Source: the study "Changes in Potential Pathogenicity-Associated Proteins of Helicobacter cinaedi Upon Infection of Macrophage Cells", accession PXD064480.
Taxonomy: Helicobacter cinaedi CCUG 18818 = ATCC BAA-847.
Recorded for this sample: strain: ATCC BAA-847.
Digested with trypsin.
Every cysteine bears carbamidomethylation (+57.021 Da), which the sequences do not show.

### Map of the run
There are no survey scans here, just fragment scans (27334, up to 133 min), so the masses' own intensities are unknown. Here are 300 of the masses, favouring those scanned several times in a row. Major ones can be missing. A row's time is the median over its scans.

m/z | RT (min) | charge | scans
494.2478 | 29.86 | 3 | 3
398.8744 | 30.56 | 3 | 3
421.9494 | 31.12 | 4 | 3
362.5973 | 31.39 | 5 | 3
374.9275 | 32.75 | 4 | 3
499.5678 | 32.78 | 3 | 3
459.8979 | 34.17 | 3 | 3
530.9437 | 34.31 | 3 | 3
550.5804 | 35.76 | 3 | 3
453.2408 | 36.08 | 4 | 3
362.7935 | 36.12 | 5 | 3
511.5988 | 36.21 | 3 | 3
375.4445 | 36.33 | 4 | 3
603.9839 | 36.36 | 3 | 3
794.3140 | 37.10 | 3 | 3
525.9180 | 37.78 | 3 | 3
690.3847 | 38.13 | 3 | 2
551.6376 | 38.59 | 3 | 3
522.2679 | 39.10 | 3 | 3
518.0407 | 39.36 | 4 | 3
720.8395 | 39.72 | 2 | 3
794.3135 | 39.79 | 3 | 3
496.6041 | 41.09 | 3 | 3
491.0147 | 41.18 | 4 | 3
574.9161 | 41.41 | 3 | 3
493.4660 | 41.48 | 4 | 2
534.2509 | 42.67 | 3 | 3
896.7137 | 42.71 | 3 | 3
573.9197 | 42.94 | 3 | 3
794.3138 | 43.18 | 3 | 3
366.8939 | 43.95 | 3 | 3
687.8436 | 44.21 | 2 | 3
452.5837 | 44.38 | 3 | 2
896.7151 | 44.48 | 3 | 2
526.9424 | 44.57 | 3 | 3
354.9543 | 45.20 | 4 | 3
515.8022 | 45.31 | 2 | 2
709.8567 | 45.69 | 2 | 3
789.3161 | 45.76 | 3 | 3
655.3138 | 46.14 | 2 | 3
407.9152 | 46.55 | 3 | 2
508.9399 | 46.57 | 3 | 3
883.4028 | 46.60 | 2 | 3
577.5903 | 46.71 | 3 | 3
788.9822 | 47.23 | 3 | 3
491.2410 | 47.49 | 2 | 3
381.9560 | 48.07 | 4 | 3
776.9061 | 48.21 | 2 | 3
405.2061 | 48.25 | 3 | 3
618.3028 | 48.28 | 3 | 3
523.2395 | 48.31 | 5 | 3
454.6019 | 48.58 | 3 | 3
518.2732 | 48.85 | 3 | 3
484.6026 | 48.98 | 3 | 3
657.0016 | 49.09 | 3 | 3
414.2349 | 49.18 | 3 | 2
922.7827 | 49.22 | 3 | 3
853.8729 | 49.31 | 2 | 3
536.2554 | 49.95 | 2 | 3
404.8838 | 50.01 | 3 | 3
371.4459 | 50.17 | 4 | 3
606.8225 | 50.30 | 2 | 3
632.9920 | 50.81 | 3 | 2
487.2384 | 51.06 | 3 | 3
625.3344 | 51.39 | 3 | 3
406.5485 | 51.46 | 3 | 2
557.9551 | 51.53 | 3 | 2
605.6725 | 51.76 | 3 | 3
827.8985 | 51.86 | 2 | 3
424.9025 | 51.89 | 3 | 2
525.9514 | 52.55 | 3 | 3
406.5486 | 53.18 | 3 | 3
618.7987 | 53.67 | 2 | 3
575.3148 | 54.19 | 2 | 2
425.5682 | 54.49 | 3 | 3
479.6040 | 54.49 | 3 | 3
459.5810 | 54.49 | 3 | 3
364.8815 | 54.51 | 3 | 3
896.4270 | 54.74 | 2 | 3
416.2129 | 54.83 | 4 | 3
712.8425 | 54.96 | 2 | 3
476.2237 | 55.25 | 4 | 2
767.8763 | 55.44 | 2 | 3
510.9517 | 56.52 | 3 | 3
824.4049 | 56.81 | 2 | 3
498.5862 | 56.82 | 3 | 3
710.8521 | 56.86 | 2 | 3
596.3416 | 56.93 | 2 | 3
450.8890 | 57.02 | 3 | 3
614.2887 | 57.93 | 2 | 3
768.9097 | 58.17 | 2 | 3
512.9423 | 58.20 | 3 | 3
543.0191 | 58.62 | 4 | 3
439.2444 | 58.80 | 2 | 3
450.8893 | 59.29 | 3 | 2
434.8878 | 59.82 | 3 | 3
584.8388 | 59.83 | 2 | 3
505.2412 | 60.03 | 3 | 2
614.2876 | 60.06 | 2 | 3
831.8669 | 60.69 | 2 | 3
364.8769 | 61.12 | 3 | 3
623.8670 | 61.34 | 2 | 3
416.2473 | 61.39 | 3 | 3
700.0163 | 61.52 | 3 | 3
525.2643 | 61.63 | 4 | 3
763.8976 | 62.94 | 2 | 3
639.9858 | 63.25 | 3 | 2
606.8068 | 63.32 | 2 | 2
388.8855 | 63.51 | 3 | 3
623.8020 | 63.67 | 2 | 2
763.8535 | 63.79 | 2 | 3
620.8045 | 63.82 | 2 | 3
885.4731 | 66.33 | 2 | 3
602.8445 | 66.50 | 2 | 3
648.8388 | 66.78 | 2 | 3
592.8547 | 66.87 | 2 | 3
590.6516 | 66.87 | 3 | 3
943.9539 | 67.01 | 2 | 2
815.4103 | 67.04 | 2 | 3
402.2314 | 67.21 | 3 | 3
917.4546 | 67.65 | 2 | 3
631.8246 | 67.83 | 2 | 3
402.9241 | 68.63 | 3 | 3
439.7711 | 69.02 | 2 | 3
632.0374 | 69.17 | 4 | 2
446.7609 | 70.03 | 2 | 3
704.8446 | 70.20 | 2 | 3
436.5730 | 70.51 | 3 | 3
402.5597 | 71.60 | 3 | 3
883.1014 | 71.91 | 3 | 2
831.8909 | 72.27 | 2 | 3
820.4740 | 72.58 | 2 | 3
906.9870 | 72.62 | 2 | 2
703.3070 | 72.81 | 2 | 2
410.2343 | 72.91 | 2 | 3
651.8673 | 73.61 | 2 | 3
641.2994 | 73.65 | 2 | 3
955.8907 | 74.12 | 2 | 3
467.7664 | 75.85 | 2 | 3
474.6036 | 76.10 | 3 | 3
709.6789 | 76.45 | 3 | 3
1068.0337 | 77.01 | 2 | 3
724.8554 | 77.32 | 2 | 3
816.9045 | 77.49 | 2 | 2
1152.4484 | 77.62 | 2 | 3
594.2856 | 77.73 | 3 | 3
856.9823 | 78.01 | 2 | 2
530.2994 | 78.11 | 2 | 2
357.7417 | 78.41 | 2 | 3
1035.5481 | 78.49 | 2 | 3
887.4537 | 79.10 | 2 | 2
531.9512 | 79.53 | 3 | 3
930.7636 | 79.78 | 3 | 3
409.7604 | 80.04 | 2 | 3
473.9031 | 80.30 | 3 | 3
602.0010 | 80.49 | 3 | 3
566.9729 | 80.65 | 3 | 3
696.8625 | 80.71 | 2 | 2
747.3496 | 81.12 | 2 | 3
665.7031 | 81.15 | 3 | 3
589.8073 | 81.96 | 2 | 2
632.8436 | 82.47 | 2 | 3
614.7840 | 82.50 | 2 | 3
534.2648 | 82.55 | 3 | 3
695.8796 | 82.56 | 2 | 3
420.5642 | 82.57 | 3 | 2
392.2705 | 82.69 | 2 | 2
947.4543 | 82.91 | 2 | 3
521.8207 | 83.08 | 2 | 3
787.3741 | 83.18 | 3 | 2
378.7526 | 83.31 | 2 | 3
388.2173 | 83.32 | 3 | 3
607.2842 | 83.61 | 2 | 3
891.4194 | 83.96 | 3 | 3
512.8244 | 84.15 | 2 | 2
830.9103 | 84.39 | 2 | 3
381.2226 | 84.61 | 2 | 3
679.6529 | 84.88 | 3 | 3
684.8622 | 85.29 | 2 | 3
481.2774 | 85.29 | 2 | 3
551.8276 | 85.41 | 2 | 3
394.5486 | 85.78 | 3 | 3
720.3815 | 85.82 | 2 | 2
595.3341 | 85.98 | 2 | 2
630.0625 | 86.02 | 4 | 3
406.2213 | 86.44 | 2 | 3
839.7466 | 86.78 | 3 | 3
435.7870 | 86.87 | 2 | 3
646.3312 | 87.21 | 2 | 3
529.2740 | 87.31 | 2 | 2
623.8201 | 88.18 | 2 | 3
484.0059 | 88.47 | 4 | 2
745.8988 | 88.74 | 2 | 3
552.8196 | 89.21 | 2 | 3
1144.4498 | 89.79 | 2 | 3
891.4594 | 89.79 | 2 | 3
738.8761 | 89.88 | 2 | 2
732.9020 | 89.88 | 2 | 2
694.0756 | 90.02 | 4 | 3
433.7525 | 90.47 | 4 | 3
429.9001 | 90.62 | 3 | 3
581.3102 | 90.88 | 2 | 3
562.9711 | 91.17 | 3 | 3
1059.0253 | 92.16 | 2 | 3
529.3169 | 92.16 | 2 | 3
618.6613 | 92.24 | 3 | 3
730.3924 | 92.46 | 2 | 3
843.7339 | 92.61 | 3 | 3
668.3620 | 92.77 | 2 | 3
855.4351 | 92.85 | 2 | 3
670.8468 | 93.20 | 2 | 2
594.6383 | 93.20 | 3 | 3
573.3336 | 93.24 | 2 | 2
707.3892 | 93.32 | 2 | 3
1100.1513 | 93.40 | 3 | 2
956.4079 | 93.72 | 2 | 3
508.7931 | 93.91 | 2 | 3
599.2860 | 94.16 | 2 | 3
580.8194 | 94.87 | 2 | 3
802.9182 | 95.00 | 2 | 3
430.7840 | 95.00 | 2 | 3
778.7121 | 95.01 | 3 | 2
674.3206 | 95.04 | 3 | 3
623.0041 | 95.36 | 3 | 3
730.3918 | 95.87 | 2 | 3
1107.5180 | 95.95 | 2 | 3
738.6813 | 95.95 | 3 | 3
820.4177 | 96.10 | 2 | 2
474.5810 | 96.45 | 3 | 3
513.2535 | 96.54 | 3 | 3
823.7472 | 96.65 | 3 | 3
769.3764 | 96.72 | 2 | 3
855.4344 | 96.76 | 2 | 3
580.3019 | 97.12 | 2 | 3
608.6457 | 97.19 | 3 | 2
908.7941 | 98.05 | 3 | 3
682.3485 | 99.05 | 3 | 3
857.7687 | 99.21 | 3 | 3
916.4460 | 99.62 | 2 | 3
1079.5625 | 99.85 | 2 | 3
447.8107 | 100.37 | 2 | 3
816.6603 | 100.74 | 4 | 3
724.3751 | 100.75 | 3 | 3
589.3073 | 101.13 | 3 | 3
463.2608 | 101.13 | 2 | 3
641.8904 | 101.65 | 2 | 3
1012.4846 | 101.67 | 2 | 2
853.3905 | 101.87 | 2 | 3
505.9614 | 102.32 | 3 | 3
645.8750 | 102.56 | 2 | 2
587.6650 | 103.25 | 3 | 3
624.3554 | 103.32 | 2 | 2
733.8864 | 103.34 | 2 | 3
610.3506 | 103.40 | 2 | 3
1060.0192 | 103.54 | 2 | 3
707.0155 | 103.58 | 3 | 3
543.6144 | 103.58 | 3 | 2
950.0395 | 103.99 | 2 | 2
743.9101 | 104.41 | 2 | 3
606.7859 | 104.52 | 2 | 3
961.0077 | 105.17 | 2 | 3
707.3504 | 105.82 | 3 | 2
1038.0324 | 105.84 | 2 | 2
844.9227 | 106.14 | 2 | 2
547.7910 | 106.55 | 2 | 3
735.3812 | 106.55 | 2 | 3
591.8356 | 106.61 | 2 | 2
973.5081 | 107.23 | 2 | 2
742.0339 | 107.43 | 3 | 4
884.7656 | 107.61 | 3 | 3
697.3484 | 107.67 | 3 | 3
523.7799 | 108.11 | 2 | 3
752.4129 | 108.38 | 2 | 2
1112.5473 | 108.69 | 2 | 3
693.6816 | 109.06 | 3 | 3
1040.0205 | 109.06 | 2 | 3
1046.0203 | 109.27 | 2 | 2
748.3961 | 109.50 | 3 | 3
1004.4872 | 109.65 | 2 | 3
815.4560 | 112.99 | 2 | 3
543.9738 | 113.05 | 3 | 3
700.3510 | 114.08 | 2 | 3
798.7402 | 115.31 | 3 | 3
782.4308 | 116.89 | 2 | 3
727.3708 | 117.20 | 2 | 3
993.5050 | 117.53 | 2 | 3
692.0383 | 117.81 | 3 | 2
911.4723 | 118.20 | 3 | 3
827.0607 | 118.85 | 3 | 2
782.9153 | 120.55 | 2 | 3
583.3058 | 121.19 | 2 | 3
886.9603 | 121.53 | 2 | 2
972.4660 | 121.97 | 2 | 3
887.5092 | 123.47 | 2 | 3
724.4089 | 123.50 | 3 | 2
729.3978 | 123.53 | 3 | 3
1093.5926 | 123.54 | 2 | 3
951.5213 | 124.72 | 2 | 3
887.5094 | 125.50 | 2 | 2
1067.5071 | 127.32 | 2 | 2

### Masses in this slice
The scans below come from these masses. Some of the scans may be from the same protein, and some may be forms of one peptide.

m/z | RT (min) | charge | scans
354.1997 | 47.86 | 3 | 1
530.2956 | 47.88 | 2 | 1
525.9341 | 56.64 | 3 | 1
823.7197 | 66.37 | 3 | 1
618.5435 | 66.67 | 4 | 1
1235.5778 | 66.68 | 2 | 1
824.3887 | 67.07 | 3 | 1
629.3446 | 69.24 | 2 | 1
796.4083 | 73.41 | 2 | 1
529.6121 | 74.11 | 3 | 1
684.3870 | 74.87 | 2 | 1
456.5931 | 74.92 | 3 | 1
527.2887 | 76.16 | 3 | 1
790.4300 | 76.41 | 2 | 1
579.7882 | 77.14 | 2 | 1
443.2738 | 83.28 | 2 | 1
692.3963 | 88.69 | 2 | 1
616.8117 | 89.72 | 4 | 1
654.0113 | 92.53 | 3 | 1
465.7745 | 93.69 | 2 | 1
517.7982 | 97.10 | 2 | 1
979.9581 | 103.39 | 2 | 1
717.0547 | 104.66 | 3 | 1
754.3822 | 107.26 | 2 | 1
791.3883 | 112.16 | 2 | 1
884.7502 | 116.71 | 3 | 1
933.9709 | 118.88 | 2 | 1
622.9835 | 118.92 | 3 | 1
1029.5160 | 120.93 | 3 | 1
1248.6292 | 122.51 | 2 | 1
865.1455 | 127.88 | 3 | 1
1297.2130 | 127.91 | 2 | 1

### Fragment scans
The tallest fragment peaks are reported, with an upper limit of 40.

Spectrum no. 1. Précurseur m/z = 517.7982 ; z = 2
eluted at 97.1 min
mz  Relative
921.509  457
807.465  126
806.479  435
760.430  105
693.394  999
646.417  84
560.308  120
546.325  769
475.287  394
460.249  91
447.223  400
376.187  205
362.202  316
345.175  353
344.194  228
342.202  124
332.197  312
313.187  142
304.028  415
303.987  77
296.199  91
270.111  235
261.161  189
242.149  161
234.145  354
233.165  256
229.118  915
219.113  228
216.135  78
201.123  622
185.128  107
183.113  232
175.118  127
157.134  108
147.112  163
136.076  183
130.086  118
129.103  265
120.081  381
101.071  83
Proposed peptide: IDIFALQSK
Estimated confidence: 99%
Lower-ranked matches: n/a
Explained peaks: 101.07 -> imm Q, 120.08 -> imm F, 129.10 -> y1-H2O, 130.09 -> y1-NH3, 147.11 -> y1, 157.13 -> internal-AL-CO, 185.13 -> internal-AL, 201.12 -> a2, 216.14 -> y2-H2O, 219.11 -> internal-FA, 229.12 -> b2, 233.17 -> internal-IF-CO, 234.15 -> y2, 242.15 -> internal-LQ, 261.16 -> internal-IF, 313.19 -> internal-ALQ, 332.20 -> internal-IFA, 342.20 -> b3, 344.19 -> y3-H2O, 345.18 -> y3-NH3, 362.20 -> y3, 376.19 -> internal-DIF, 447.22 -> internal-DIFA, 475.29 -> y4, 546.33 -> y5, 560.31 -> b5, 693.39 -> y6, 806.48 -> y7, 921.51 -> y8

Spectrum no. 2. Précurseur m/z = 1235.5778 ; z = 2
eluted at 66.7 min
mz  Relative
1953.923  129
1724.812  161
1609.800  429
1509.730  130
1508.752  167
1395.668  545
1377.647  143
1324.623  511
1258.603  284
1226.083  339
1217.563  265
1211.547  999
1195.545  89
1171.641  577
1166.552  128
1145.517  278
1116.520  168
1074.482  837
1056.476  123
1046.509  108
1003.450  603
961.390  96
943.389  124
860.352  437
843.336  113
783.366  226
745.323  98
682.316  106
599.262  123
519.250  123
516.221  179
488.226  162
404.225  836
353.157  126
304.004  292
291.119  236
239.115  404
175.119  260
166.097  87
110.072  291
Proposed peptide: HTNYTQDTLALHAGYTYDTQR selected as M+1
Estimated confidence: 99%
Lower-ranked matches: n/a
Explained peaks: 110.07 -> imm H, 175.12 -> y1, 239.12 -> b2, 353.16 -> b3, 404.23 -> y3, 488.23 -> a4, 516.22 -> b4, 519.25 -> y4, 599.26 -> b5-H2O, 682.32 -> y5, 745.32 -> b6, 783.37 -> y6, 843.34 -> b7-NH3, 860.35 -> b7, 943.39 -> b8-H2O, 961.39 -> b8, 1003.45 -> y8, 1056.48 -> b9-H2O, 1074.48 -> b9, 1145.52 -> b10, 1166.55 -> y20 2+, 1211.55 -> y10, 1226.08 -> precursor-H2O 2+, 1258.60 -> b11, 1324.62 -> y11, 1377.65 -> b12-H2O, 1395.67 -> b12, 1508.75 -> y13, 1609.80 -> y14, 1724.81 -> y15, 1953.92 -> y17

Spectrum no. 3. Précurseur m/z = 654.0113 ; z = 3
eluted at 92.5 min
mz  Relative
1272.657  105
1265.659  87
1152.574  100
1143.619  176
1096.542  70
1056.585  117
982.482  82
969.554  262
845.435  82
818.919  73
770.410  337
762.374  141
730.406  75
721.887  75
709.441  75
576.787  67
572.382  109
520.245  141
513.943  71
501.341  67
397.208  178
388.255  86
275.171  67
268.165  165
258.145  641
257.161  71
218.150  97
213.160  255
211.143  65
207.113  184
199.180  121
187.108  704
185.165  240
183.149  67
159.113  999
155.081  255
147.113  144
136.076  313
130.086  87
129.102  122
Proposed peptide: SVAYPGLESSPYHALLQK
Estimated confidence: 99%
Lower-ranked matches: n/a
Explained peaks: 129.10 -> y1-H2O, 130.09 -> y1-NH3, 136.08 -> imm Y, 147.11 -> y1, 155.08 -> internal-PG, 159.11 -> a2, 187.11 -> b2, 257.16 -> y2-H2O, 258.15 -> b3, 268.17 -> internal-PGL, 275.17 -> y2, 388.26 -> y3, 397.21 -> internal-PGLE, 501.34 -> y4, 572.38 -> y5, 709.44 -> y6, 721.89 -> y13 2+, 770.41 -> y14 2+, 969.55 -> y8, 1056.59 -> y9, 1143.62 -> y10, 1272.66 -> y11

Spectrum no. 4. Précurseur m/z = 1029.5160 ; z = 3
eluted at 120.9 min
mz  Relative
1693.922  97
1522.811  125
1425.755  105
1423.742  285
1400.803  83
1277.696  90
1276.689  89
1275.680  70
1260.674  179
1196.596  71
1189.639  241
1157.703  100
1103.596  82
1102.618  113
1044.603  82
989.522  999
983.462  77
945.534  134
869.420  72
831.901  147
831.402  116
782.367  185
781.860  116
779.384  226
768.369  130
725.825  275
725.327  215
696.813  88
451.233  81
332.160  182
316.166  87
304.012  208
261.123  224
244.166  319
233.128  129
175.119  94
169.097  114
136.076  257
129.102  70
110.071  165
Proposed peptide: YPAFNTPDVSYHGLVYASLPLPCFSIR selected as M+2
Estimated confidence: 90%
Lower-ranked matches: n/a
Explained peaks: 110.07 -> imm H, 136.08 -> imm Y, 169.10 -> internal-PA, 175.12 -> y1, 233.13 -> a2, 261.12 -> b2, 316.17 -> internal-PAF, 332.16 -> b3, 696.81 -> b12 2+, 725.33 -> b13 2+, 725.83 -> b13 2+ 13C, 779.38 -> y6, 781.86 -> b14 2+, 782.37 -> b14 2+ 13C, 831.40 -> b15 2+, 831.90 -> b15 2+ 13C, 983.46 -> b18-NH3 2+, 989.52 -> y8, 1102.62 -> y9, 1189.64 -> y10, 1260.67 -> y11, 1423.74 -> y12, 1522.81 -> y13

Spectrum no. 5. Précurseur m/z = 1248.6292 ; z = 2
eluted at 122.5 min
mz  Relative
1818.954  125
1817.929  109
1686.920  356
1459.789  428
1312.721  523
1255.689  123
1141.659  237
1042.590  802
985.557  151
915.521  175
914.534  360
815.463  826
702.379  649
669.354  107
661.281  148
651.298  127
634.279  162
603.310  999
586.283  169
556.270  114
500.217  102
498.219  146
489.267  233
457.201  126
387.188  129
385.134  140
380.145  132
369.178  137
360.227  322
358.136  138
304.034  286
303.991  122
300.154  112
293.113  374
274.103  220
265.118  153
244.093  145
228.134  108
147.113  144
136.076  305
Proposed peptide: YESEGLMGGLFGNVGAVLVNENVK
Estimated confidence: 99%
Lower-ranked matches: n/a
Explained peaks: 136.08 -> imm Y, 147.11 -> y1, 228.13 -> internal-GGL, 244.09 -> internal-NE, 265.12 -> a2, 274.10 -> internal-SEG, 293.11 -> b2, 300.15 -> internal-EGL, 358.14 -> internal-NEN, 360.23 -> y3, 380.15 -> b3, 387.19 -> internal-SEGL, 457.20 -> internal-VNEN, 489.27 -> y4, 586.28 -> y5-NH3, 603.31 -> y5, 661.28 -> b6-H2O, 702.38 -> y6, 815.46 -> y7, 914.53 -> y8, 1042.59 -> y10, 1141.66 -> y11, 1255.69 -> y12, 1312.72 -> y13, 1459.79 -> y14, 1686.92 -> y17

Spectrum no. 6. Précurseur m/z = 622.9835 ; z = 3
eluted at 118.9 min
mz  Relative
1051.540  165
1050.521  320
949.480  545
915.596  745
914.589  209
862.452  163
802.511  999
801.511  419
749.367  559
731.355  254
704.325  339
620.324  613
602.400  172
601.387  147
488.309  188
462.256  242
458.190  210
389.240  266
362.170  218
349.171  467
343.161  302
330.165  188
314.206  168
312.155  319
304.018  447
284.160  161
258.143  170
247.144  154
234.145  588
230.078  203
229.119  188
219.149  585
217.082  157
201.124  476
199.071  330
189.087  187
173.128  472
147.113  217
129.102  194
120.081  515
Proposed peptide: VFDIDNITSLESAIDSK
Estimated confidence: 99%
Lower-ranked matches: n/a
Explained peaks: 120.08 -> imm F, 129.10 -> y1-H2O, 147.11 -> y1, 173.13 -> internal-SL-CO, 189.09 -> internal-TS, 201.12 -> internal-SL, 219.15 -> a2, 229.12 -> internal-DI, 230.08 -> internal-DN, 234.15 -> y2, 247.14 -> b2, 258.14 -> y5-H2O 2+, 343.16 -> internal-IDN, 349.17 -> y3, 362.17 -> b3, 458.19 -> internal-DIDN, 462.26 -> y4, 620.32 -> y6, 704.33 -> b6, 731.36 -> y7-H2O, 749.37 -> y7, 862.45 -> y8, 949.48 -> y9, 1050.52 -> y10
Probably co-isolated: ESIISLLVLEK [z=2] - 217.08 -> b2, 330.17 -> b3, 389.24 -> y3, 488.31 -> y4, 601.39 -> y5, 801.51 -> y7, 914.59 -> y8

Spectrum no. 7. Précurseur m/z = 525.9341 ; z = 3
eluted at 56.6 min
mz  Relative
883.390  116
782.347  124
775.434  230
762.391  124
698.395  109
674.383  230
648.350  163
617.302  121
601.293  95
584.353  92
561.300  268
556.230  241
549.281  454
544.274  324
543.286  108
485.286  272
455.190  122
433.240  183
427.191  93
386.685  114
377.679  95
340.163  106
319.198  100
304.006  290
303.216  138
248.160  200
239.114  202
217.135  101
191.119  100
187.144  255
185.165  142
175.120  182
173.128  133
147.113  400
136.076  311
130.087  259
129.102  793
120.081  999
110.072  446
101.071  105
Proposed peptide: TDTHTPFTLQNATK selected as M+1
Estimated confidence: 99%
Lower-ranked matches: n/a
Explained peaks: 101.07 -> imm Q, 110.07 -> imm H, 120.08 -> imm F, 129.10 -> y1-H2O, 130.09 -> y1-NH3, 147.11 -> y1, 239.11 -> internal-TH, 248.16 -> y2, 319.20 -> y3, 340.16 -> internal-THT, 427.19 -> a4, 433.24 -> y4, 455.19 -> b4, 543.29 -> y5-H2O, 544.27 -> y5-NH3, 556.23 -> b5, 561.30 -> y5, 674.38 -> y6, 775.43 -> y7, 782.35 -> b7-H2O, 883.39 -> b8-H2O

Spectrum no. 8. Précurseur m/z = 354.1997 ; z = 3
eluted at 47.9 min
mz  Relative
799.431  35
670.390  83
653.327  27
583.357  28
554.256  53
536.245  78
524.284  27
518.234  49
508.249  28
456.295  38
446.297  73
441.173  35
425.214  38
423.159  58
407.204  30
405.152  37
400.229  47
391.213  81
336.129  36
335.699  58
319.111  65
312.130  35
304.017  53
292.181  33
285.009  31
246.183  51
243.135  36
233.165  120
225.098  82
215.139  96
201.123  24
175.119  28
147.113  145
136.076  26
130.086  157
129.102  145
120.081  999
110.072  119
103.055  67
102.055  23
Proposed peptide: FLESHSLVK selected as M+1
Estimated confidence: 99%
Lower-ranked matches: n/a
Explained peaks: 102.06 -> imm E, 110.07 -> imm H, 120.08 -> imm F, 129.10 -> y1-H2O, 130.09 -> y1-NH3, 147.11 -> y1, 201.12 -> internal-SL, 215.14 -> y4-NH3 2+, 225.10 -> internal-SH, 233.17 -> a2, 243.14 -> internal-LE, 246.18 -> y2, 292.18 -> y5 2+, 312.13 -> internal-SHS, 335.70 -> y6 2+, 391.21 -> y7-H2O 2+, 425.21 -> internal-SHSL, 441.17 -> internal-ESHS, 446.30 -> y4, 583.36 -> y5, 670.39 -> y6, 799.43 -> y7

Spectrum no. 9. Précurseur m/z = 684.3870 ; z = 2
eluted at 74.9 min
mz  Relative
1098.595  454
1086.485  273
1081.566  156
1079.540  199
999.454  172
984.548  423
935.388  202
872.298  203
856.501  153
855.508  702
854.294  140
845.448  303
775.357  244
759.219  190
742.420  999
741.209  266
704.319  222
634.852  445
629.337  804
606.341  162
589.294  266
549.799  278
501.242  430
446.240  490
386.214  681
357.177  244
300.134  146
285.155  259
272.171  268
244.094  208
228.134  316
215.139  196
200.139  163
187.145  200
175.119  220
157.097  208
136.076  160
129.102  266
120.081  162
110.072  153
Proposed peptide: VGLNELLKDNPR
Estimated confidence: 99%
Lower-ranked matches: n/a
Explained peaks: 129.10 -> a2, 157.10 -> b2, 175.12 -> y1, 200.14 -> internal-LN-CO, 228.13 -> internal-LN, 244.09 -> internal-NE, 272.17 -> y2, 285.16 -> internal-GLN, 357.18 -> internal-LNE, 386.21 -> y3, 501.24 -> y4, 549.80 -> y9 2+, 606.34 -> y10 2+, 629.34 -> y5, 634.85 -> y11 2+, 742.42 -> y6, 855.51 -> y7, 984.55 -> y8, 1081.57 -> y9-NH3, 1098.60 -> y9

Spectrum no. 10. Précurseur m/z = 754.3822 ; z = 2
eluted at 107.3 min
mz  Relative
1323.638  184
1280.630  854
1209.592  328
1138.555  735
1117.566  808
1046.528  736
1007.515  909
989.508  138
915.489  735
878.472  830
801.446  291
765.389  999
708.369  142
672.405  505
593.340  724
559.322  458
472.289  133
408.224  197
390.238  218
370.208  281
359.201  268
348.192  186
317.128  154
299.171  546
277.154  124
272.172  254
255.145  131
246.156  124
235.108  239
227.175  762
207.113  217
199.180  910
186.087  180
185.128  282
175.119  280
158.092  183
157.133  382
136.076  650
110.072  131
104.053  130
Proposed peptide: ALNAMELGDYALAR
Estimated confidence: 99%
Lower-ranked matches: n/a
Explained peaks: 104.05 -> imm M, 136.08 -> imm Y, 157.13 -> a2, 158.09 -> y1-NH3, 175.12 -> y1, 185.13 -> b2, 186.09 -> internal-NA, 207.11 -> internal-YA-CO, 235.11 -> internal-YA, 246.16 -> y2, 299.17 -> b3, 317.13 -> internal-NAM, 348.19 -> internal-YAL, 370.21 -> b4, 593.34 -> y5, 708.37 -> y6, 765.39 -> y7, 878.47 -> y8, 989.51 -> y9-H2O, 1007.52 -> y9, 1138.56 -> y10, 1209.59 -> y11, 1323.64 -> y12
Probably co-isolated: ILYAMNELSLSPR [z=2] - 227.18 -> b2, 272.17 -> y2, 359.20 -> y3, 390.24 -> b3, 472.29 -> y4, 559.32 -> y5, 672.41 -> y6, 801.45 -> y7, 915.49 -> y8, 1046.53 -> y9, 1117.57 -> y10, 1280.63 -> y11

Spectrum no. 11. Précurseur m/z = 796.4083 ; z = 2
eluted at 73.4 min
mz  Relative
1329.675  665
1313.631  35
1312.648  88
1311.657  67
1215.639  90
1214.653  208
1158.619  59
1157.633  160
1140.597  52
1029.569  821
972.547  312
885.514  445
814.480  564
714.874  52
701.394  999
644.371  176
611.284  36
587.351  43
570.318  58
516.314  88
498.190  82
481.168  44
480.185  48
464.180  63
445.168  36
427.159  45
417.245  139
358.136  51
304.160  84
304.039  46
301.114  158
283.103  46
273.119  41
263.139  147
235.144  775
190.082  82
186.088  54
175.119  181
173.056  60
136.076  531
Proposed peptide: YVN[Deamidated]GQGSALGGAVIER
Estimated confidence: 98%
Lower-ranked matches: n/a
Explained peaks: 136.08 -> imm Y, 173.06 -> internal-N[Deamidated]G, 175.12 -> y1, 186.09 -> internal-GQ, 235.14 -> a2, 263.14 -> b2, 273.12 -> internal-QGS, 301.11 -> internal-N[Deamidated]GQ, 304.16 -> y2, 358.14 -> internal-N[Deamidated]GQG, 417.25 -> y3, 516.31 -> y4, 570.32 -> y5-NH3, 587.35 -> y5, 644.37 -> y6, 701.39 -> y7, 714.87 -> y15 2+, 814.48 -> y8, 885.51 -> y9, 972.55 -> y10, 1029.57 -> y11, 1140.60 -> y12-NH3, 1157.63 -> y12, 1214.65 -> y13, 1311.66 -> y14-H2O, 1312.65 -> y14-NH3, 1329.68 -> y14

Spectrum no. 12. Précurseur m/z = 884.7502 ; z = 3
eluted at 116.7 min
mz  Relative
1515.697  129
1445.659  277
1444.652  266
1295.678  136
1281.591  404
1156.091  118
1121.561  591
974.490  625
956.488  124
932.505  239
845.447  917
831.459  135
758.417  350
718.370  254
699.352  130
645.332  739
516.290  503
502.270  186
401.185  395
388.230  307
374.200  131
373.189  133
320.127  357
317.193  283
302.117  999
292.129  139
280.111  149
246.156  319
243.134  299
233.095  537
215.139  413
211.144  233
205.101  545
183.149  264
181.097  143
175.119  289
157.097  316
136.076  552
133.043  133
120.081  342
Proposed peptide: TMSVPIYQNTAYCFESLEQAAAR selected as M+2
Estimated confidence: 98%
Lower-ranked matches: n/a
Explained peaks: 120.08 -> imm F, 133.04 -> imm C(cam), 136.08 -> imm Y, 175.12 -> y1, 183.15 -> internal-PI-CO, 205.10 -> a2, 211.14 -> internal-PI, 215.14 -> internal-LE-CO, 233.10 -> b2, 243.13 -> internal-LE, 246.16 -> y2, 292.13 -> a3, 302.12 -> b3-H2O, 317.19 -> y3, 320.13 -> b3, 388.23 -> y4, 401.19 -> b4-H2O, 502.27 -> internal-PIYQ, 516.29 -> y5, 645.33 -> y6, 758.42 -> y7, 845.45 -> y8, 956.49 -> y9-H2O, 974.49 -> y9, 1121.56 -> y10, 1281.59 -> y11, 1444.65 -> y12, 1445.66 -> y12 13C, 1515.70 -> y13

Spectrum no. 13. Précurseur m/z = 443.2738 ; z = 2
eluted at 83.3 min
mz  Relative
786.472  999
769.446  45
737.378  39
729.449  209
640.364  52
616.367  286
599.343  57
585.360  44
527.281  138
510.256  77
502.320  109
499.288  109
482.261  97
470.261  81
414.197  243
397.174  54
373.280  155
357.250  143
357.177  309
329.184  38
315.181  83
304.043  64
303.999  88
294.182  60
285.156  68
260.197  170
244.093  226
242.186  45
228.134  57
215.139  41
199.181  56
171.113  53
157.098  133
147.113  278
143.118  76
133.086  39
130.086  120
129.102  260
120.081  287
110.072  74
Compared with scan 9, the neutral mass is about 482.23 Da lighter. Recurring here: that scan's b2. Moved by the same mass: that scan's y5 to 147.11 (y1 here), y6 to 260.20 (y2 here), y7 to 373.28 (y3 here), y8 to 502.32 (y4 here), y9 to 616.37 (y5 here).
Proposed peptide: VGLNELLK
Estimated confidence: 99%
Lower-ranked matches: n/a
Explained peaks: 129.10 -> a2, 130.09 -> y1-NH3, 143.12 -> internal-GL-CO, 147.11 -> y1, 157.10 -> b2, 171.11 -> internal-GL, 228.13 -> internal-LN, 242.19 -> a3, 244.09 -> internal-NE, 260.20 -> y2, 285.16 -> internal-GLN, 357.18 -> internal-LNE, 373.28 -> y3, 414.20 -> internal-GLNE, 470.26 -> internal-LNEL, 502.32 -> y4, 599.34 -> y5-NH3, 616.37 -> y5, 729.45 -> y6, 769.45 -> y7-NH3, 786.47 -> y7

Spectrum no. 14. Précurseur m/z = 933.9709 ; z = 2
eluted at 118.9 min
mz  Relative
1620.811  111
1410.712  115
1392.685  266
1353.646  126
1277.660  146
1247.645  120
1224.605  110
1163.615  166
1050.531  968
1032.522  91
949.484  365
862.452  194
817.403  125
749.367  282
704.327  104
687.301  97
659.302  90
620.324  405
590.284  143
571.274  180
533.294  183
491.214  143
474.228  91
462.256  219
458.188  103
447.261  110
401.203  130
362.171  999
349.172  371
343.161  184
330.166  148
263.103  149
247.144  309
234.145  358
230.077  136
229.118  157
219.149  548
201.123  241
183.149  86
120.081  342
The same neutral mass as scan 6, at another charge and at about the same time. Recurring here: that scan's y2, y3, y4, y6, y7, y8, y9 and y10.
Proposed peptide: VFDIDNITSLESAIDSK
Estimated confidence: 99%
Lower-ranked matches: n/a
Explained peaks: 120.08 -> imm F, 201.12 -> internal-SL, 219.15 -> a2, 229.12 -> internal-DI, 230.08 -> internal-DN, 234.15 -> y2, 247.14 -> b2, 263.10 -> internal-FD, 330.17 -> internal-SLE, 343.16 -> internal-IDN, 349.17 -> y3, 362.17 -> b3, 401.20 -> internal-LESA, 458.19 -> internal-DIDN, 462.26 -> y4, 491.21 -> internal-FDID, 533.29 -> y5, 590.28 -> b5, 620.32 -> y6, 687.30 -> b6-NH3, 704.33 -> b6, 749.37 -> y7, 817.40 -> b7, 862.45 -> y8, 949.48 -> y9, 1032.52 -> y10-H2O, 1050.53 -> y10, 1163.62 -> y11, 1277.66 -> y12, 1392.69 -> y13

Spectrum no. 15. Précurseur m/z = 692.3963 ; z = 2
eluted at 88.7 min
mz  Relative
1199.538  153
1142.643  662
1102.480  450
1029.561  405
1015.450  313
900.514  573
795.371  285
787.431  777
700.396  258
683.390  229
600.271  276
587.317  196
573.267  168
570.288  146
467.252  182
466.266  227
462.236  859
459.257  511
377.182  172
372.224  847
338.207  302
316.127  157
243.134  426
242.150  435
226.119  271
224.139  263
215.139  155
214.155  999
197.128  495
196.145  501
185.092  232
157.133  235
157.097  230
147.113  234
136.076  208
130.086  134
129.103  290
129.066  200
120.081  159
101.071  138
Proposed peptide: QILELSLQSPQK
Estimated confidence: 99%
Lower-ranked matches: n/a
Explained peaks: 101.07 -> a1, 129.10 -> y1-H2O, 130.09 -> y1-NH3, 147.11 -> y1, 157.10 -> internal-SP-CO, 185.09 -> internal-SP, 214.16 -> a2, 215.14 -> internal-LE-CO, 224.14 -> b2-H2O, 226.12 -> internal-PQ, 242.15 -> b2, 243.13 -> internal-LE, 338.21 -> b3-NH3, 372.22 -> y3, 459.26 -> y4, 466.27 -> b4-H2O, 467.25 -> b4-NH3, 570.29 -> y5-NH3, 587.32 -> y5, 683.39 -> precursor-H2O 2+, 700.40 -> y6, 787.43 -> y7, 900.51 -> y8, 1029.56 -> y9, 1142.64 -> y10

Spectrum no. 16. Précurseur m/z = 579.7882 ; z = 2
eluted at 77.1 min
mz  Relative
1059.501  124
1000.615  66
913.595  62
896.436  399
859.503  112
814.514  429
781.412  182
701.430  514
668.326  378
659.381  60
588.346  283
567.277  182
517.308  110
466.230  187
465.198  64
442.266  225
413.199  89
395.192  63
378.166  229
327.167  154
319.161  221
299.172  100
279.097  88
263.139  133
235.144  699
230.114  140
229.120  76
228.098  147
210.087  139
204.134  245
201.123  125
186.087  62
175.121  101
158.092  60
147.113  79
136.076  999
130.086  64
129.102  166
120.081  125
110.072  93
Proposed peptide: VYDITTFDGK
Estimated confidence: 99%
Lower-ranked matches: n/a
Explained peaks: 120.08 -> imm F, 129.10 -> y1-H2O, 130.09 -> y1-NH3, 136.08 -> imm Y, 147.11 -> y1, 201.12 -> internal-DI-CO, 204.13 -> y2, 229.12 -> internal-DI, 235.14 -> a2, 263.14 -> b2, 279.10 -> internal-YD, 319.16 -> y3, 378.17 -> b3, 465.20 -> internal-TTFD, 466.23 -> y4, 567.28 -> y5, 668.33 -> y6, 781.41 -> y7, 896.44 -> y8, 1059.50 -> y9

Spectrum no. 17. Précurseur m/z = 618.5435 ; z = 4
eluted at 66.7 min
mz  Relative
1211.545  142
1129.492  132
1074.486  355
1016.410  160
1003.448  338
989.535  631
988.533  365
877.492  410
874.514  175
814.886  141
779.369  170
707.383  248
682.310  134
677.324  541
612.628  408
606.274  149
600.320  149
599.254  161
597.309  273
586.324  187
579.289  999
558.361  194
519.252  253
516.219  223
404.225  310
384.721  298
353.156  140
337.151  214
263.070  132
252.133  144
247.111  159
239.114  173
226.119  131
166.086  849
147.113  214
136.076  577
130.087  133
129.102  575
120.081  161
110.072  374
Proposed peptide: HTNYTQDTLALHAGYTYDTQR selected as M+2
Estimated confidence: 90%
Lower-ranked matches: n/a
Explained peaks: 110.07 -> imm H, 136.08 -> imm Y, 239.11 -> b2, 353.16 -> b3, 404.23 -> y3, 516.22 -> b4, 519.25 -> y4, 599.25 -> b5-H2O, 606.27 -> y10 2+, 682.31 -> y5, 1003.45 -> y8, 1074.49 -> b9, 1211.55 -> y10

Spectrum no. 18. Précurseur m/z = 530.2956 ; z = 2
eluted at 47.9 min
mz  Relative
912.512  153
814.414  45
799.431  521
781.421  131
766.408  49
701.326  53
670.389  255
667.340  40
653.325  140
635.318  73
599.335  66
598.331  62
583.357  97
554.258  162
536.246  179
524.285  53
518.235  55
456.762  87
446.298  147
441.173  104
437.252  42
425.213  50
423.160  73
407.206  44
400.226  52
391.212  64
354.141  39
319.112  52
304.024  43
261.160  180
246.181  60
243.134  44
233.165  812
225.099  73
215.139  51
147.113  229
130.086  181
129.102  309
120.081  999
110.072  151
Proposed peptide: FLESHSLVK
Estimated confidence: 99%
Lower-ranked matches: n/a
Explained peaks: 110.07 -> imm H, 120.08 -> imm F, 129.10 -> y1-H2O, 130.09 -> y1-NH3, 147.11 -> y1, 215.14 -> y4-NH3 2+, 225.10 -> internal-SH, 233.17 -> a2, 243.13 -> internal-LE, 246.18 -> y2, 261.16 -> b2, 354.14 -> internal-ESH, 391.21 -> y7-H2O 2+, 425.21 -> internal-SHSL, 437.25 -> internal-HSLV, 441.17 -> internal-ESHS, 446.30 -> y4, 456.76 -> y8 2+, 583.36 -> y5, 670.39 -> y6, 701.33 -> b6, 781.42 -> y7-H2O, 799.43 -> y7, 814.41 -> b7, 912.51 -> y8

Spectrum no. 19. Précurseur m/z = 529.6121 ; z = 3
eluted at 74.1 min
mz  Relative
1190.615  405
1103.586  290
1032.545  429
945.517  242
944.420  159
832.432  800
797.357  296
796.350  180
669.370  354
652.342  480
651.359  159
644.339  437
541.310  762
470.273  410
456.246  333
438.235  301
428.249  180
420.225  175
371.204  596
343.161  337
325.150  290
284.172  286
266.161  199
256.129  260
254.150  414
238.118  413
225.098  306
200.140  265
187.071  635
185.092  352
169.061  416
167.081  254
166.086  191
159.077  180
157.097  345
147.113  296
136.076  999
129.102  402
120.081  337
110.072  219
Proposed peptide: EGIPSASLYQAVSHK
Estimated confidence: 99%
Lower-ranked matches: n/a
Explained peaks: 110.07 -> imm H, 129.10 -> y1-H2O, 136.08 -> imm Y, 147.11 -> y1, 157.10 -> internal-PS-CO, 159.08 -> a2, 167.08 -> internal-PS-H2O, 169.06 -> b2-H2O, 185.09 -> internal-PS, 187.07 -> b2, 225.10 -> internal-SH, 238.12 -> internal-PSA-H2O, 256.13 -> internal-PSA, 266.16 -> y2-H2O, 284.17 -> y2, 343.16 -> internal-PSAS, 371.20 -> y3, 456.25 -> internal-PSASL, 470.27 -> y4, 541.31 -> y5, 644.34 -> y12 2+, 651.36 -> y6-H2O, 652.34 -> y6-NH3, 669.37 -> y6, 832.43 -> y7, 945.52 -> y8, 1032.55 -> y9, 1103.59 -> y10, 1190.62 -> y11

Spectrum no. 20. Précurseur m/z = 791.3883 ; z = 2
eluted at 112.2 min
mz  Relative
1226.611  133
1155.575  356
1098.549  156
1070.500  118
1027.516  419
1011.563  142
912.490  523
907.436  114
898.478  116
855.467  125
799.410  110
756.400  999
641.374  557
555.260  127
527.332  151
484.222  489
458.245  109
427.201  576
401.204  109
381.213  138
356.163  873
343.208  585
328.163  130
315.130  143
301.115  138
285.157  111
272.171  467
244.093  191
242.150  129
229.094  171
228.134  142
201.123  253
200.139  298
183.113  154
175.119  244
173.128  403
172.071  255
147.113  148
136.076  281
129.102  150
Proposed peptide: none found

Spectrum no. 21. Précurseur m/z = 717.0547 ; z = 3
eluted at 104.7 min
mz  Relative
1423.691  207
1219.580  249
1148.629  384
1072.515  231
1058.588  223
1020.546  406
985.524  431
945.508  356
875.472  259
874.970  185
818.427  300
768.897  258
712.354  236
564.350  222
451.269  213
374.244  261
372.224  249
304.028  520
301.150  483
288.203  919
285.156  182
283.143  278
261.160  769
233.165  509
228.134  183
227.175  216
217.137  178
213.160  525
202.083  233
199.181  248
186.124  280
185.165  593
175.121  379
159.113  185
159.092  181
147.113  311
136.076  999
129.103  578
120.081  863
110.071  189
Proposed peptide: VSNVIVLCDKNDNILYLR selected as M+1
Estimated confidence: 99%
Lower-ranked matches: n/a
Explained peaks: 136.08 -> imm Y, 159.11 -> a2, 175.12 -> y1, 283.14 -> b3-H2O, 288.20 -> y2, 301.15 -> b3, 451.27 -> y3, 564.35 -> y4, 712.35 -> y11 2+, 768.90 -> y12 2+, 818.43 -> y13 2+, 874.97 -> y14 2+, 875.47 -> y14 2+ 13C, 1020.55 -> y8, 1148.63 -> y9, 1423.69 -> y11

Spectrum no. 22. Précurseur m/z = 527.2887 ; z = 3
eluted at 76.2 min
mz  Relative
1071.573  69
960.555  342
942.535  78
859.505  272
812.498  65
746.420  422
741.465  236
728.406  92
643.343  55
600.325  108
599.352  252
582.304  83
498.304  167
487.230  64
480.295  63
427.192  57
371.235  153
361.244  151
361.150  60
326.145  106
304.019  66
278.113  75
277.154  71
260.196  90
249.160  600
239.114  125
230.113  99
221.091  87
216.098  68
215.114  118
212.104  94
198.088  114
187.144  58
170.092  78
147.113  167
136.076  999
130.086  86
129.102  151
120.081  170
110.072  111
Proposed peptide: IYGGTQTLFTHTLK
Estimated confidence: 99%
Lower-ranked matches: n/a
Explained peaks: 110.07 -> imm H, 120.08 -> imm F, 129.10 -> y1-H2O, 130.09 -> y1-NH3, 136.08 -> imm Y, 147.11 -> y1, 198.09 -> internal-GGT-H2O, 212.10 -> internal-TQ-H2O, 216.10 -> internal-GGT, 221.09 -> internal-YG, 230.11 -> internal-TQ, 239.11 -> internal-TH, 249.16 -> a2, 260.20 -> y2, 277.15 -> b2, 278.11 -> internal-YGG, 361.24 -> y3, 480.30 -> y4-H2O, 487.23 -> internal-FTHT, 498.30 -> y4, 599.35 -> y5, 643.34 -> y12-H2O 2+, 728.41 -> y6-H2O, 746.42 -> y6, 859.51 -> y7, 942.54 -> y8-H2O, 960.56 -> y8

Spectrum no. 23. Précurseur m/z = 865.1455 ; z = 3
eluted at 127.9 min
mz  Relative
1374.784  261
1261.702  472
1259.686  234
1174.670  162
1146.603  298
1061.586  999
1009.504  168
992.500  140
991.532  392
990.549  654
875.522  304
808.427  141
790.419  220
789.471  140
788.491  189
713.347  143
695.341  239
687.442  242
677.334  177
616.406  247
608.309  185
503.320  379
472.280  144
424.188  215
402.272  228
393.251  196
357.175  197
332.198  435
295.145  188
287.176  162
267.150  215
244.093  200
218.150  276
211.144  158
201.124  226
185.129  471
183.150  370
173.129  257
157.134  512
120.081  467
Proposed peptide: AIFFESISNPIISIADSTAITAIAK
Estimated confidence: 99%
Lower-ranked matches: n/a
Explained peaks: 120.08 -> imm F, 157.13 -> a2, 183.15 -> internal-PI-CO, 185.13 -> b2, 201.12 -> y2-NH3, 211.14 -> internal-PI, 218.15 -> y2, 267.15 -> internal-FF-CO, 295.15 -> internal-FF, 332.20 -> b3, 402.27 -> y4, 424.19 -> internal-FFE, 503.32 -> y5, 608.31 -> b5, 616.41 -> y6, 677.33 -> b6-H2O, 687.44 -> y7, 695.34 -> b6, 788.49 -> y8, 790.42 -> b7-H2O, 808.43 -> b7, 875.52 -> y9, 990.55 -> y10, 1009.50 -> b9, 1061.59 -> y11, 1174.67 -> y12, 1261.70 -> y13, 1374.78 -> y14

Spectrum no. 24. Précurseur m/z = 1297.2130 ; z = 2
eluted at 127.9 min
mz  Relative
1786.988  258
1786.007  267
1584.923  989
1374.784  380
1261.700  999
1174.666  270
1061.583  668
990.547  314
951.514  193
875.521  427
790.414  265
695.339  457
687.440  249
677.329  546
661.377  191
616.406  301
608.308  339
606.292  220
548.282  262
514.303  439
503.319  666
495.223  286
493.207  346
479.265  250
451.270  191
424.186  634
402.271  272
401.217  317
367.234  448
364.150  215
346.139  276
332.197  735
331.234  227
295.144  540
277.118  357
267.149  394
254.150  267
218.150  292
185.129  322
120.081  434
Same neutral mass as scan 23, at another charge and at about the same time. Recurring here: that scan's y6, y7, y9, y10, y11, y12, y13 and y14.
Proposed peptide: AIFFESISNPIISIADSTAITAIAK
Estimated confidence: 99%
Lower-ranked matches: n/a
Explained peaks: 120.08 -> imm F, 185.13 -> b2, 218.15 -> y2, 267.15 -> internal-FF-CO, 277.12 -> internal-FE, 295.14 -> internal-FF, 331.23 -> y3, 332.20 -> b3, 346.14 -> internal-FES-H2O, 364.15 -> internal-FES, 402.27 -> y4, 424.19 -> internal-FFE, 451.27 -> a4, 479.27 -> b4, 503.32 -> y5, 608.31 -> b5, 616.41 -> y6, 677.33 -> b6-H2O, 687.44 -> y7, 695.34 -> b6, 790.41 -> b7-H2O, 875.52 -> y9, 990.55 -> y10, 1061.58 -> y11, 1174.67 -> y12, 1261.70 -> y13, 1374.78 -> y14, 1584.92 -> y16, 1786.01 -> y18

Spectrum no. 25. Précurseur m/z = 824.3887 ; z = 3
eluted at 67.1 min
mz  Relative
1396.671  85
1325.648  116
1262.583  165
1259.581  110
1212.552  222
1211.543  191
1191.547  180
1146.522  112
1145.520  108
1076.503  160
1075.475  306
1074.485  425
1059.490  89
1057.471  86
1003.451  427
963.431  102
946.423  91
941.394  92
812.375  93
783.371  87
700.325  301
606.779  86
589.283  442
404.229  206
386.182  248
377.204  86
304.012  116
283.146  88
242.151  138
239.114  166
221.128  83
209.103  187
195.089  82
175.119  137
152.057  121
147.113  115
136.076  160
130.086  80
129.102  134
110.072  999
Proposed peptide: HTNYTQDTLALHAGYTYDTQR selected as M+2
Estimated confidence: 65%
Lower-ranked matches: HTNYTQ[Deamidated]DTLALHAGYTYDTQR selected as M+1 [15%]; HTN[Deamidated]YTQDTLALHAGYTYDTQR selected as M+1 [10%]
Explained peaks, taking the likeliest candidate: 110.07 -> imm H, 136.08 -> imm Y, 175.12 -> y1, 209.10 -> internal-HA, 239.11 -> b2, 404.23 -> y3, 783.37 -> y6, 946.42 -> y7, 1003.45 -> y8, 1074.49 -> b9, 1075.48 -> b19-NH3 2+, 1145.52 -> b10, 1146.52 -> b10 13C, 1211.54 -> y10, 1212.55 -> y10 13C

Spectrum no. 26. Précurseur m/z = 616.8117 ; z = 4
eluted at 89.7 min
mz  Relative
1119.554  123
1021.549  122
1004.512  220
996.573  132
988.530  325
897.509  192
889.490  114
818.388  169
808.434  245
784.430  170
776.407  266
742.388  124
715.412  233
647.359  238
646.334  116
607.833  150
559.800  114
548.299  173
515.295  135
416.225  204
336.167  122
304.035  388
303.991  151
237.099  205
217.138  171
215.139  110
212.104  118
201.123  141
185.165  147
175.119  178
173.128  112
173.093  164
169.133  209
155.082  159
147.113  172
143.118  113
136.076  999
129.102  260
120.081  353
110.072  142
Proposed peptide: EAYGITHAYVINQDLEVMNKR
Estimated confidence: 90%
Lower-ranked matches: n/a
Explained peaks: 110.07 -> imm H, 136.08 -> imm Y, 173.09 -> a2, 175.12 -> y1, 548.30 -> y4, 647.36 -> y5, 776.41 -> y6, 889.49 -> y7, 1004.51 -> y8

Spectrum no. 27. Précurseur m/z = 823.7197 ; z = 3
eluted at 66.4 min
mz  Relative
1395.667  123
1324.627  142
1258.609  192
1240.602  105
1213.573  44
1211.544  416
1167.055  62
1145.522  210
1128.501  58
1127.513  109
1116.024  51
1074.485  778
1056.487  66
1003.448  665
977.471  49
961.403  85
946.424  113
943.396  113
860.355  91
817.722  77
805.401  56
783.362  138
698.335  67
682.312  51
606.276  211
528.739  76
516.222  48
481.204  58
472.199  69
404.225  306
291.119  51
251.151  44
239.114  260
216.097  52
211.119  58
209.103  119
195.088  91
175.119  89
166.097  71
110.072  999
Proposed peptide: HTNYTQDTLALHAGYTYDTQR
Estimated confidence: 99%
Lower-ranked matches: n/a
Explained peaks: 110.07 -> imm H, 175.12 -> y1, 209.10 -> internal-HA, 211.12 -> a2, 216.10 -> internal-TN, 239.11 -> b2, 251.15 -> internal-LH, 404.23 -> y3, 472.20 -> b8-H2O 2+, 481.20 -> b8 2+, 516.22 -> b4, 528.74 -> b9-H2O 2+, 606.28 -> y10 2+, 682.31 -> y5, 698.34 -> b12 2+, 783.36 -> y6, 805.40 -> y14 2+, 817.72 -> precursor-H2O 3+, 860.36 -> b7, 943.40 -> b8-H2O, 946.42 -> y7, 961.40 -> b8, 977.47 -> y17 2+, 1003.45 -> y8, 1074.49 -> b9, 1116.02 -> y19 2+, 1127.51 -> b10-H2O, 1128.50 -> b10-NH3, 1145.52 -> b10, 1211.54 -> y10, 1240.60 -> b11-H2O, 1258.61 -> b11, 1324.63 -> y11, 1395.67 -> b12

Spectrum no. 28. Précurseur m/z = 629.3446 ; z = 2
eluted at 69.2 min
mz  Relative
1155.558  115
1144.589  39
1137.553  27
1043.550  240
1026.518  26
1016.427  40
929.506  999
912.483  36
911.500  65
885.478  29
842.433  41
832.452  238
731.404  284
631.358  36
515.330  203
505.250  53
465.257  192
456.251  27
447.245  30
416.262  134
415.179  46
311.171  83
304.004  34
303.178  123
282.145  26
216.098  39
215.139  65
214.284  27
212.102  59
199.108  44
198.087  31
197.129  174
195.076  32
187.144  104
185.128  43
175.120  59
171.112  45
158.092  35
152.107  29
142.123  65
Proposed peptide: LTNPTTDVLGAR
Estimated confidence: 99%
Lower-ranked matches: n/a
Explained peaks: 158.09 -> y1-NH3, 171.11 -> internal-LG, 175.12 -> y1, 187.14 -> a2, 197.13 -> b2-H2O, 198.09 -> internal-TN-H2O, 199.11 -> internal-PT, 212.10 -> internal-NP, 215.14 -> b2, 216.10 -> internal-TN, 303.18 -> y3, 311.17 -> b3-H2O, 416.26 -> y4, 456.25 -> y9-H2O 2+, 465.26 -> y9 2+, 515.33 -> y5, 731.40 -> y7, 832.45 -> y8, 842.43 -> b8, 911.50 -> y9-H2O, 912.48 -> y9-NH3, 929.51 -> y9, 1026.52 -> y10-NH3, 1043.55 -> y10, 1144.59 -> y11

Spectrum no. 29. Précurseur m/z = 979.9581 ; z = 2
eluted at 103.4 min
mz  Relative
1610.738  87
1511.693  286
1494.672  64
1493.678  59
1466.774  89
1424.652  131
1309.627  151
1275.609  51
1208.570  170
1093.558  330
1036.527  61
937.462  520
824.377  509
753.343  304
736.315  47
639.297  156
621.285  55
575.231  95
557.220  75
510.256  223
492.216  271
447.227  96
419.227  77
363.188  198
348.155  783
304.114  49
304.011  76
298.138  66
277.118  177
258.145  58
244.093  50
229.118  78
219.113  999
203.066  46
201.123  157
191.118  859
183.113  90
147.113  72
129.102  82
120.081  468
Proposed peptide: AFEVSDTDGVIANEFSEK selected as M+1
Estimated confidence: 99%
Lower-ranked matches: n/a
Explained peaks: 120.08 -> imm F, 129.10 -> y1-H2O, 147.11 -> y1, 191.12 -> a2, 201.12 -> internal-EV-CO, 203.07 -> internal-SD, 219.11 -> b2, 229.12 -> internal-EV, 244.09 -> internal-NE, 258.15 -> y2-H2O, 277.12 -> internal-FE, 304.11 -> internal-SDT, 348.16 -> b3, 363.19 -> y3, 419.23 -> a4, 447.23 -> b4, 510.26 -> y4, 621.29 -> y5-H2O, 639.30 -> y5, 736.32 -> y6-NH3, 753.34 -> y6, 824.38 -> y7, 937.46 -> y8, 1036.53 -> y9, 1093.56 -> y10, 1208.57 -> y11, 1309.63 -> y12, 1424.65 -> y13, 1493.68 -> y14-H2O, 1494.67 -> y14-NH3, 1511.69 -> y14, 1610.74 -> y15

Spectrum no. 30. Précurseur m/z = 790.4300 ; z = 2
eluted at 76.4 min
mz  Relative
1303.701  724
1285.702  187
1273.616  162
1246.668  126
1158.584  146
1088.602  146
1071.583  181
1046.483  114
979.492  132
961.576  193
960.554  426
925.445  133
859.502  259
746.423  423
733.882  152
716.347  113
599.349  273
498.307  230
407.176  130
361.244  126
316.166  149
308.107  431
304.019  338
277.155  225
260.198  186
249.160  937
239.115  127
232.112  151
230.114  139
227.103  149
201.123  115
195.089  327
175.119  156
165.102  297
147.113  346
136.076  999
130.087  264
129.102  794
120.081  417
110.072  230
Same neutral mass as scan 22, at another charge and at about the same time. Recurring here: that scan's y1, y2, y3, y4, y5, y6, y7 and y8.
Proposed peptide: IYGGTQTLFTHTLK
Estimated confidence: 99%
Lower-ranked matches: n/a
Explained peaks: 110.07 -> imm H, 120.08 -> imm F, 129.10 -> y1-H2O, 130.09 -> y1-NH3, 136.08 -> imm Y, 147.11 -> y1, 230.11 -> internal-TQ, 239.12 -> internal-TH, 249.16 -> a2, 260.20 -> y2, 277.16 -> b2, 316.17 -> b3-H2O, 361.24 -> y3, 498.31 -> y4, 599.35 -> y5, 733.88 -> y13 2+, 746.42 -> y6, 859.50 -> y7, 960.55 -> y8, 1071.58 -> y9-NH3, 1088.60 -> y9, 1246.67 -> y11, 1285.70 -> y12-H2O, 1303.70 -> y12

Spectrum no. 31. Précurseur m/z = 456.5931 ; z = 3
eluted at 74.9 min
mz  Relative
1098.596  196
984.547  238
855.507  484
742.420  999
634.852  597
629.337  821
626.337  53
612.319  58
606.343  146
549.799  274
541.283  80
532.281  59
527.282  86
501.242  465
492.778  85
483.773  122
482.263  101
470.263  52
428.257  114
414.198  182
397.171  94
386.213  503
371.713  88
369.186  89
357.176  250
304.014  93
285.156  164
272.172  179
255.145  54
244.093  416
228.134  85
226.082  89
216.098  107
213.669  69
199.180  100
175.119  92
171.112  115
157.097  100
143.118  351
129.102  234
Same neutral mass as scan 9, at another charge and at about the same time. Shared peaks include that scan's y5, y6, y7, y8, y9, y9 2+, y10 2+ and y11 2+.
Proposed peptide: VGLNELLKDNPR
Estimated confidence: 99%
Lower-ranked matches: n/a
Explained peaks: 129.10 -> a2, 143.12 -> internal-GL-CO, 157.10 -> b2, 171.11 -> internal-GL, 175.12 -> y1, 216.10 -> internal-NE-CO, 226.08 -> internal-NE-H2O, 228.13 -> internal-LN, 244.09 -> internal-NE, 255.15 -> y2-NH3, 272.17 -> y2, 285.16 -> internal-GLN, 357.18 -> internal-LNE, 369.19 -> y3-NH3, 371.71 -> y6 2+, 386.21 -> y3, 414.20 -> internal-GLNE, 428.26 -> y7 2+, 470.26 -> internal-LNEL, 483.77 -> y8-H2O 2+, 492.78 -> y8 2+, 501.24 -> y4, 541.28 -> y9-NH3 2+, 549.80 -> y9 2+, 606.34 -> y10 2+, 626.34 -> y11-NH3 2+, 629.34 -> y5, 634.85 -> y11 2+, 742.42 -> y6, 855.51 -> y7, 984.55 -> y8, 1098.60 -> y9

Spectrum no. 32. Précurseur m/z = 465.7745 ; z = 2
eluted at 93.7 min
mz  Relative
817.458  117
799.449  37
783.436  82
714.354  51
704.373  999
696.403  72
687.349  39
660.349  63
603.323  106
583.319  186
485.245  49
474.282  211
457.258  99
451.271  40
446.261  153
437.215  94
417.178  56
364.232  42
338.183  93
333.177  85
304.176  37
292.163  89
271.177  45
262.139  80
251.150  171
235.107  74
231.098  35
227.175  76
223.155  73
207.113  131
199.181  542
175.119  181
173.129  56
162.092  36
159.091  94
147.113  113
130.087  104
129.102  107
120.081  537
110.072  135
Proposed peptide: LITEWLR
Estimated confidence: 99%
Lower-ranked matches: n/a
Explained peaks: 159.09 -> imm W, 175.12 -> y1, 199.18 -> a2, 227.18 -> b2, 231.10 -> internal-TE, 271.18 -> y2-NH3, 417.18 -> internal-TEW, 474.28 -> y3, 603.32 -> y4, 687.35 -> y5-NH3, 704.37 -> y5, 799.45 -> y6-H2O, 817.46 -> y6

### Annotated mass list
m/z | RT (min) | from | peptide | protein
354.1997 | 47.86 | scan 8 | FLESHSLVK selected as M+1 | metY
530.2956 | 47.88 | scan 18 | FLESHSLVK | metY
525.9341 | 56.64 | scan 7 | TDTHTPFTLQNATK selected as M+1 | Periplasmic nitrate reductase component NapL (A0AAI8MNF8)
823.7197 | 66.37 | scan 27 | HTNYTQDTLALHAGYTYDTQR | metY
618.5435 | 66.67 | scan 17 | HTNYTQDTLALHAGYTYDTQR selected as M+2 | metY
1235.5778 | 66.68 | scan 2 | HTNYTQDTLALHAGYTYDTQR selected as M+1 | metY
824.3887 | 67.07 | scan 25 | HTNYTQDTLALHAGYTYDTQR selected as M+2 (uncertain) | metY
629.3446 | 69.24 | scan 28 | LTNPTTDVLGAR | metY
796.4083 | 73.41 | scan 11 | YVN[Deamidated]GQGSALGGAVIER | metY
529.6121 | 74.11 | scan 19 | EGIPSASLYQAVSHK | Lipoprotein (A0AAI8MMB4)
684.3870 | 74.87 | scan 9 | VGLNELLKDNPR | metY
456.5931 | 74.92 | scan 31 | VGLNELLKDNPR | metY
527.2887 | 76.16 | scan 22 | IYGGTQTLFTHTLK | metY
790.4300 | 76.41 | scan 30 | IYGGTQTLFTHTLK | metY
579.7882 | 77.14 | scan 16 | VYDITTFDGK | Periplasmic nitrate reductase component NapL (A0AAI8MNF8)
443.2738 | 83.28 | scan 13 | VGLNELLK | metY
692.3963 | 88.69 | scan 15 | QILELSLQSPQK | Periplasmic nitrate reductase component NapL (A0AAI8MNF8)
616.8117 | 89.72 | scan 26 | EAYGITHAYVINQDLEVMNKR | Lipoprotein (A0AAI8MMB4)
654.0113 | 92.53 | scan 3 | SVAYPGLESSPYHALLQK | metY
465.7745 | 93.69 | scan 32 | LITEWLR | metY
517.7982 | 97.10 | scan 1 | IDIFALQSK | Periplasmic nitrate reductase component NapL (A0AAI8MNF8)
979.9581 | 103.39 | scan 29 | AFEVSDTDGVIANEFSEK selected as M+1 | Lipoprotein (A0AAI8MMB4)
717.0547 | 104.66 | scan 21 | VSNVIVLCDKNDNILYLR selected as M+1 | Lipoprotein (A0AAI8MMB4)
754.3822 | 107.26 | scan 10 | ALNAMELGDYALAR | Lipoprotein (A0AAI8MMB4)
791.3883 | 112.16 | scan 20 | not assigned | -
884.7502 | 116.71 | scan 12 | TMSVPIYQNTAYCFESLEQAAAR selected as M+2 | metY
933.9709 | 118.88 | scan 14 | VFDIDNITSLESAIDSK | metY
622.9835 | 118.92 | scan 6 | VFDIDNITSLESAIDSK | metY
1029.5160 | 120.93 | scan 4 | YPAFNTPDVSYHGLVYASLPLPCFSIR selected as M+2 | metY
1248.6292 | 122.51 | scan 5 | YESEGLMGGLFGNVGAVLVNENVK | Lipoprotein (A0AAI8MMB4)
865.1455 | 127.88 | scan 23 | AIFFESISNPIISIADSTAITAIAK | metY
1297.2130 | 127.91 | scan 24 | AIFFESISNPIISIADSTAITAIAK | metY

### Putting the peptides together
- Scans 1, 7, 15 and 16: 4 peptides of Periplasmic nitrate reductase component NapL (HCBAA847_1276, A0AAI8MNF8). These scans cover residues 69-77, 102-111, 125-136 and 255-268 of its 345 residues.
- Scans 2, 3, 4, 6, 8, 9, 11, 12, 13, 14, 17, 18, 22, 23, 24, 25, 27, 28, 30, 31 and 32: 13 peptides of O-acetylhomoserine (Thiol)-lyase (metY, A0AAI8ML10). These scans cover residues 6-49, 62-73, 113-126, 134-150, 153-177, 212-273 and 311-337 of its 429 residues.
- Scans 5, 10, 19, 21, 26 and 29: 6 peptides of Lipoprotein (HCBAA847_1006, A0AAI8MMB4). These scans cover residues 86-109, 126-139, 237-257, 306-320, 327-344 and 446-463 of its 480 residues.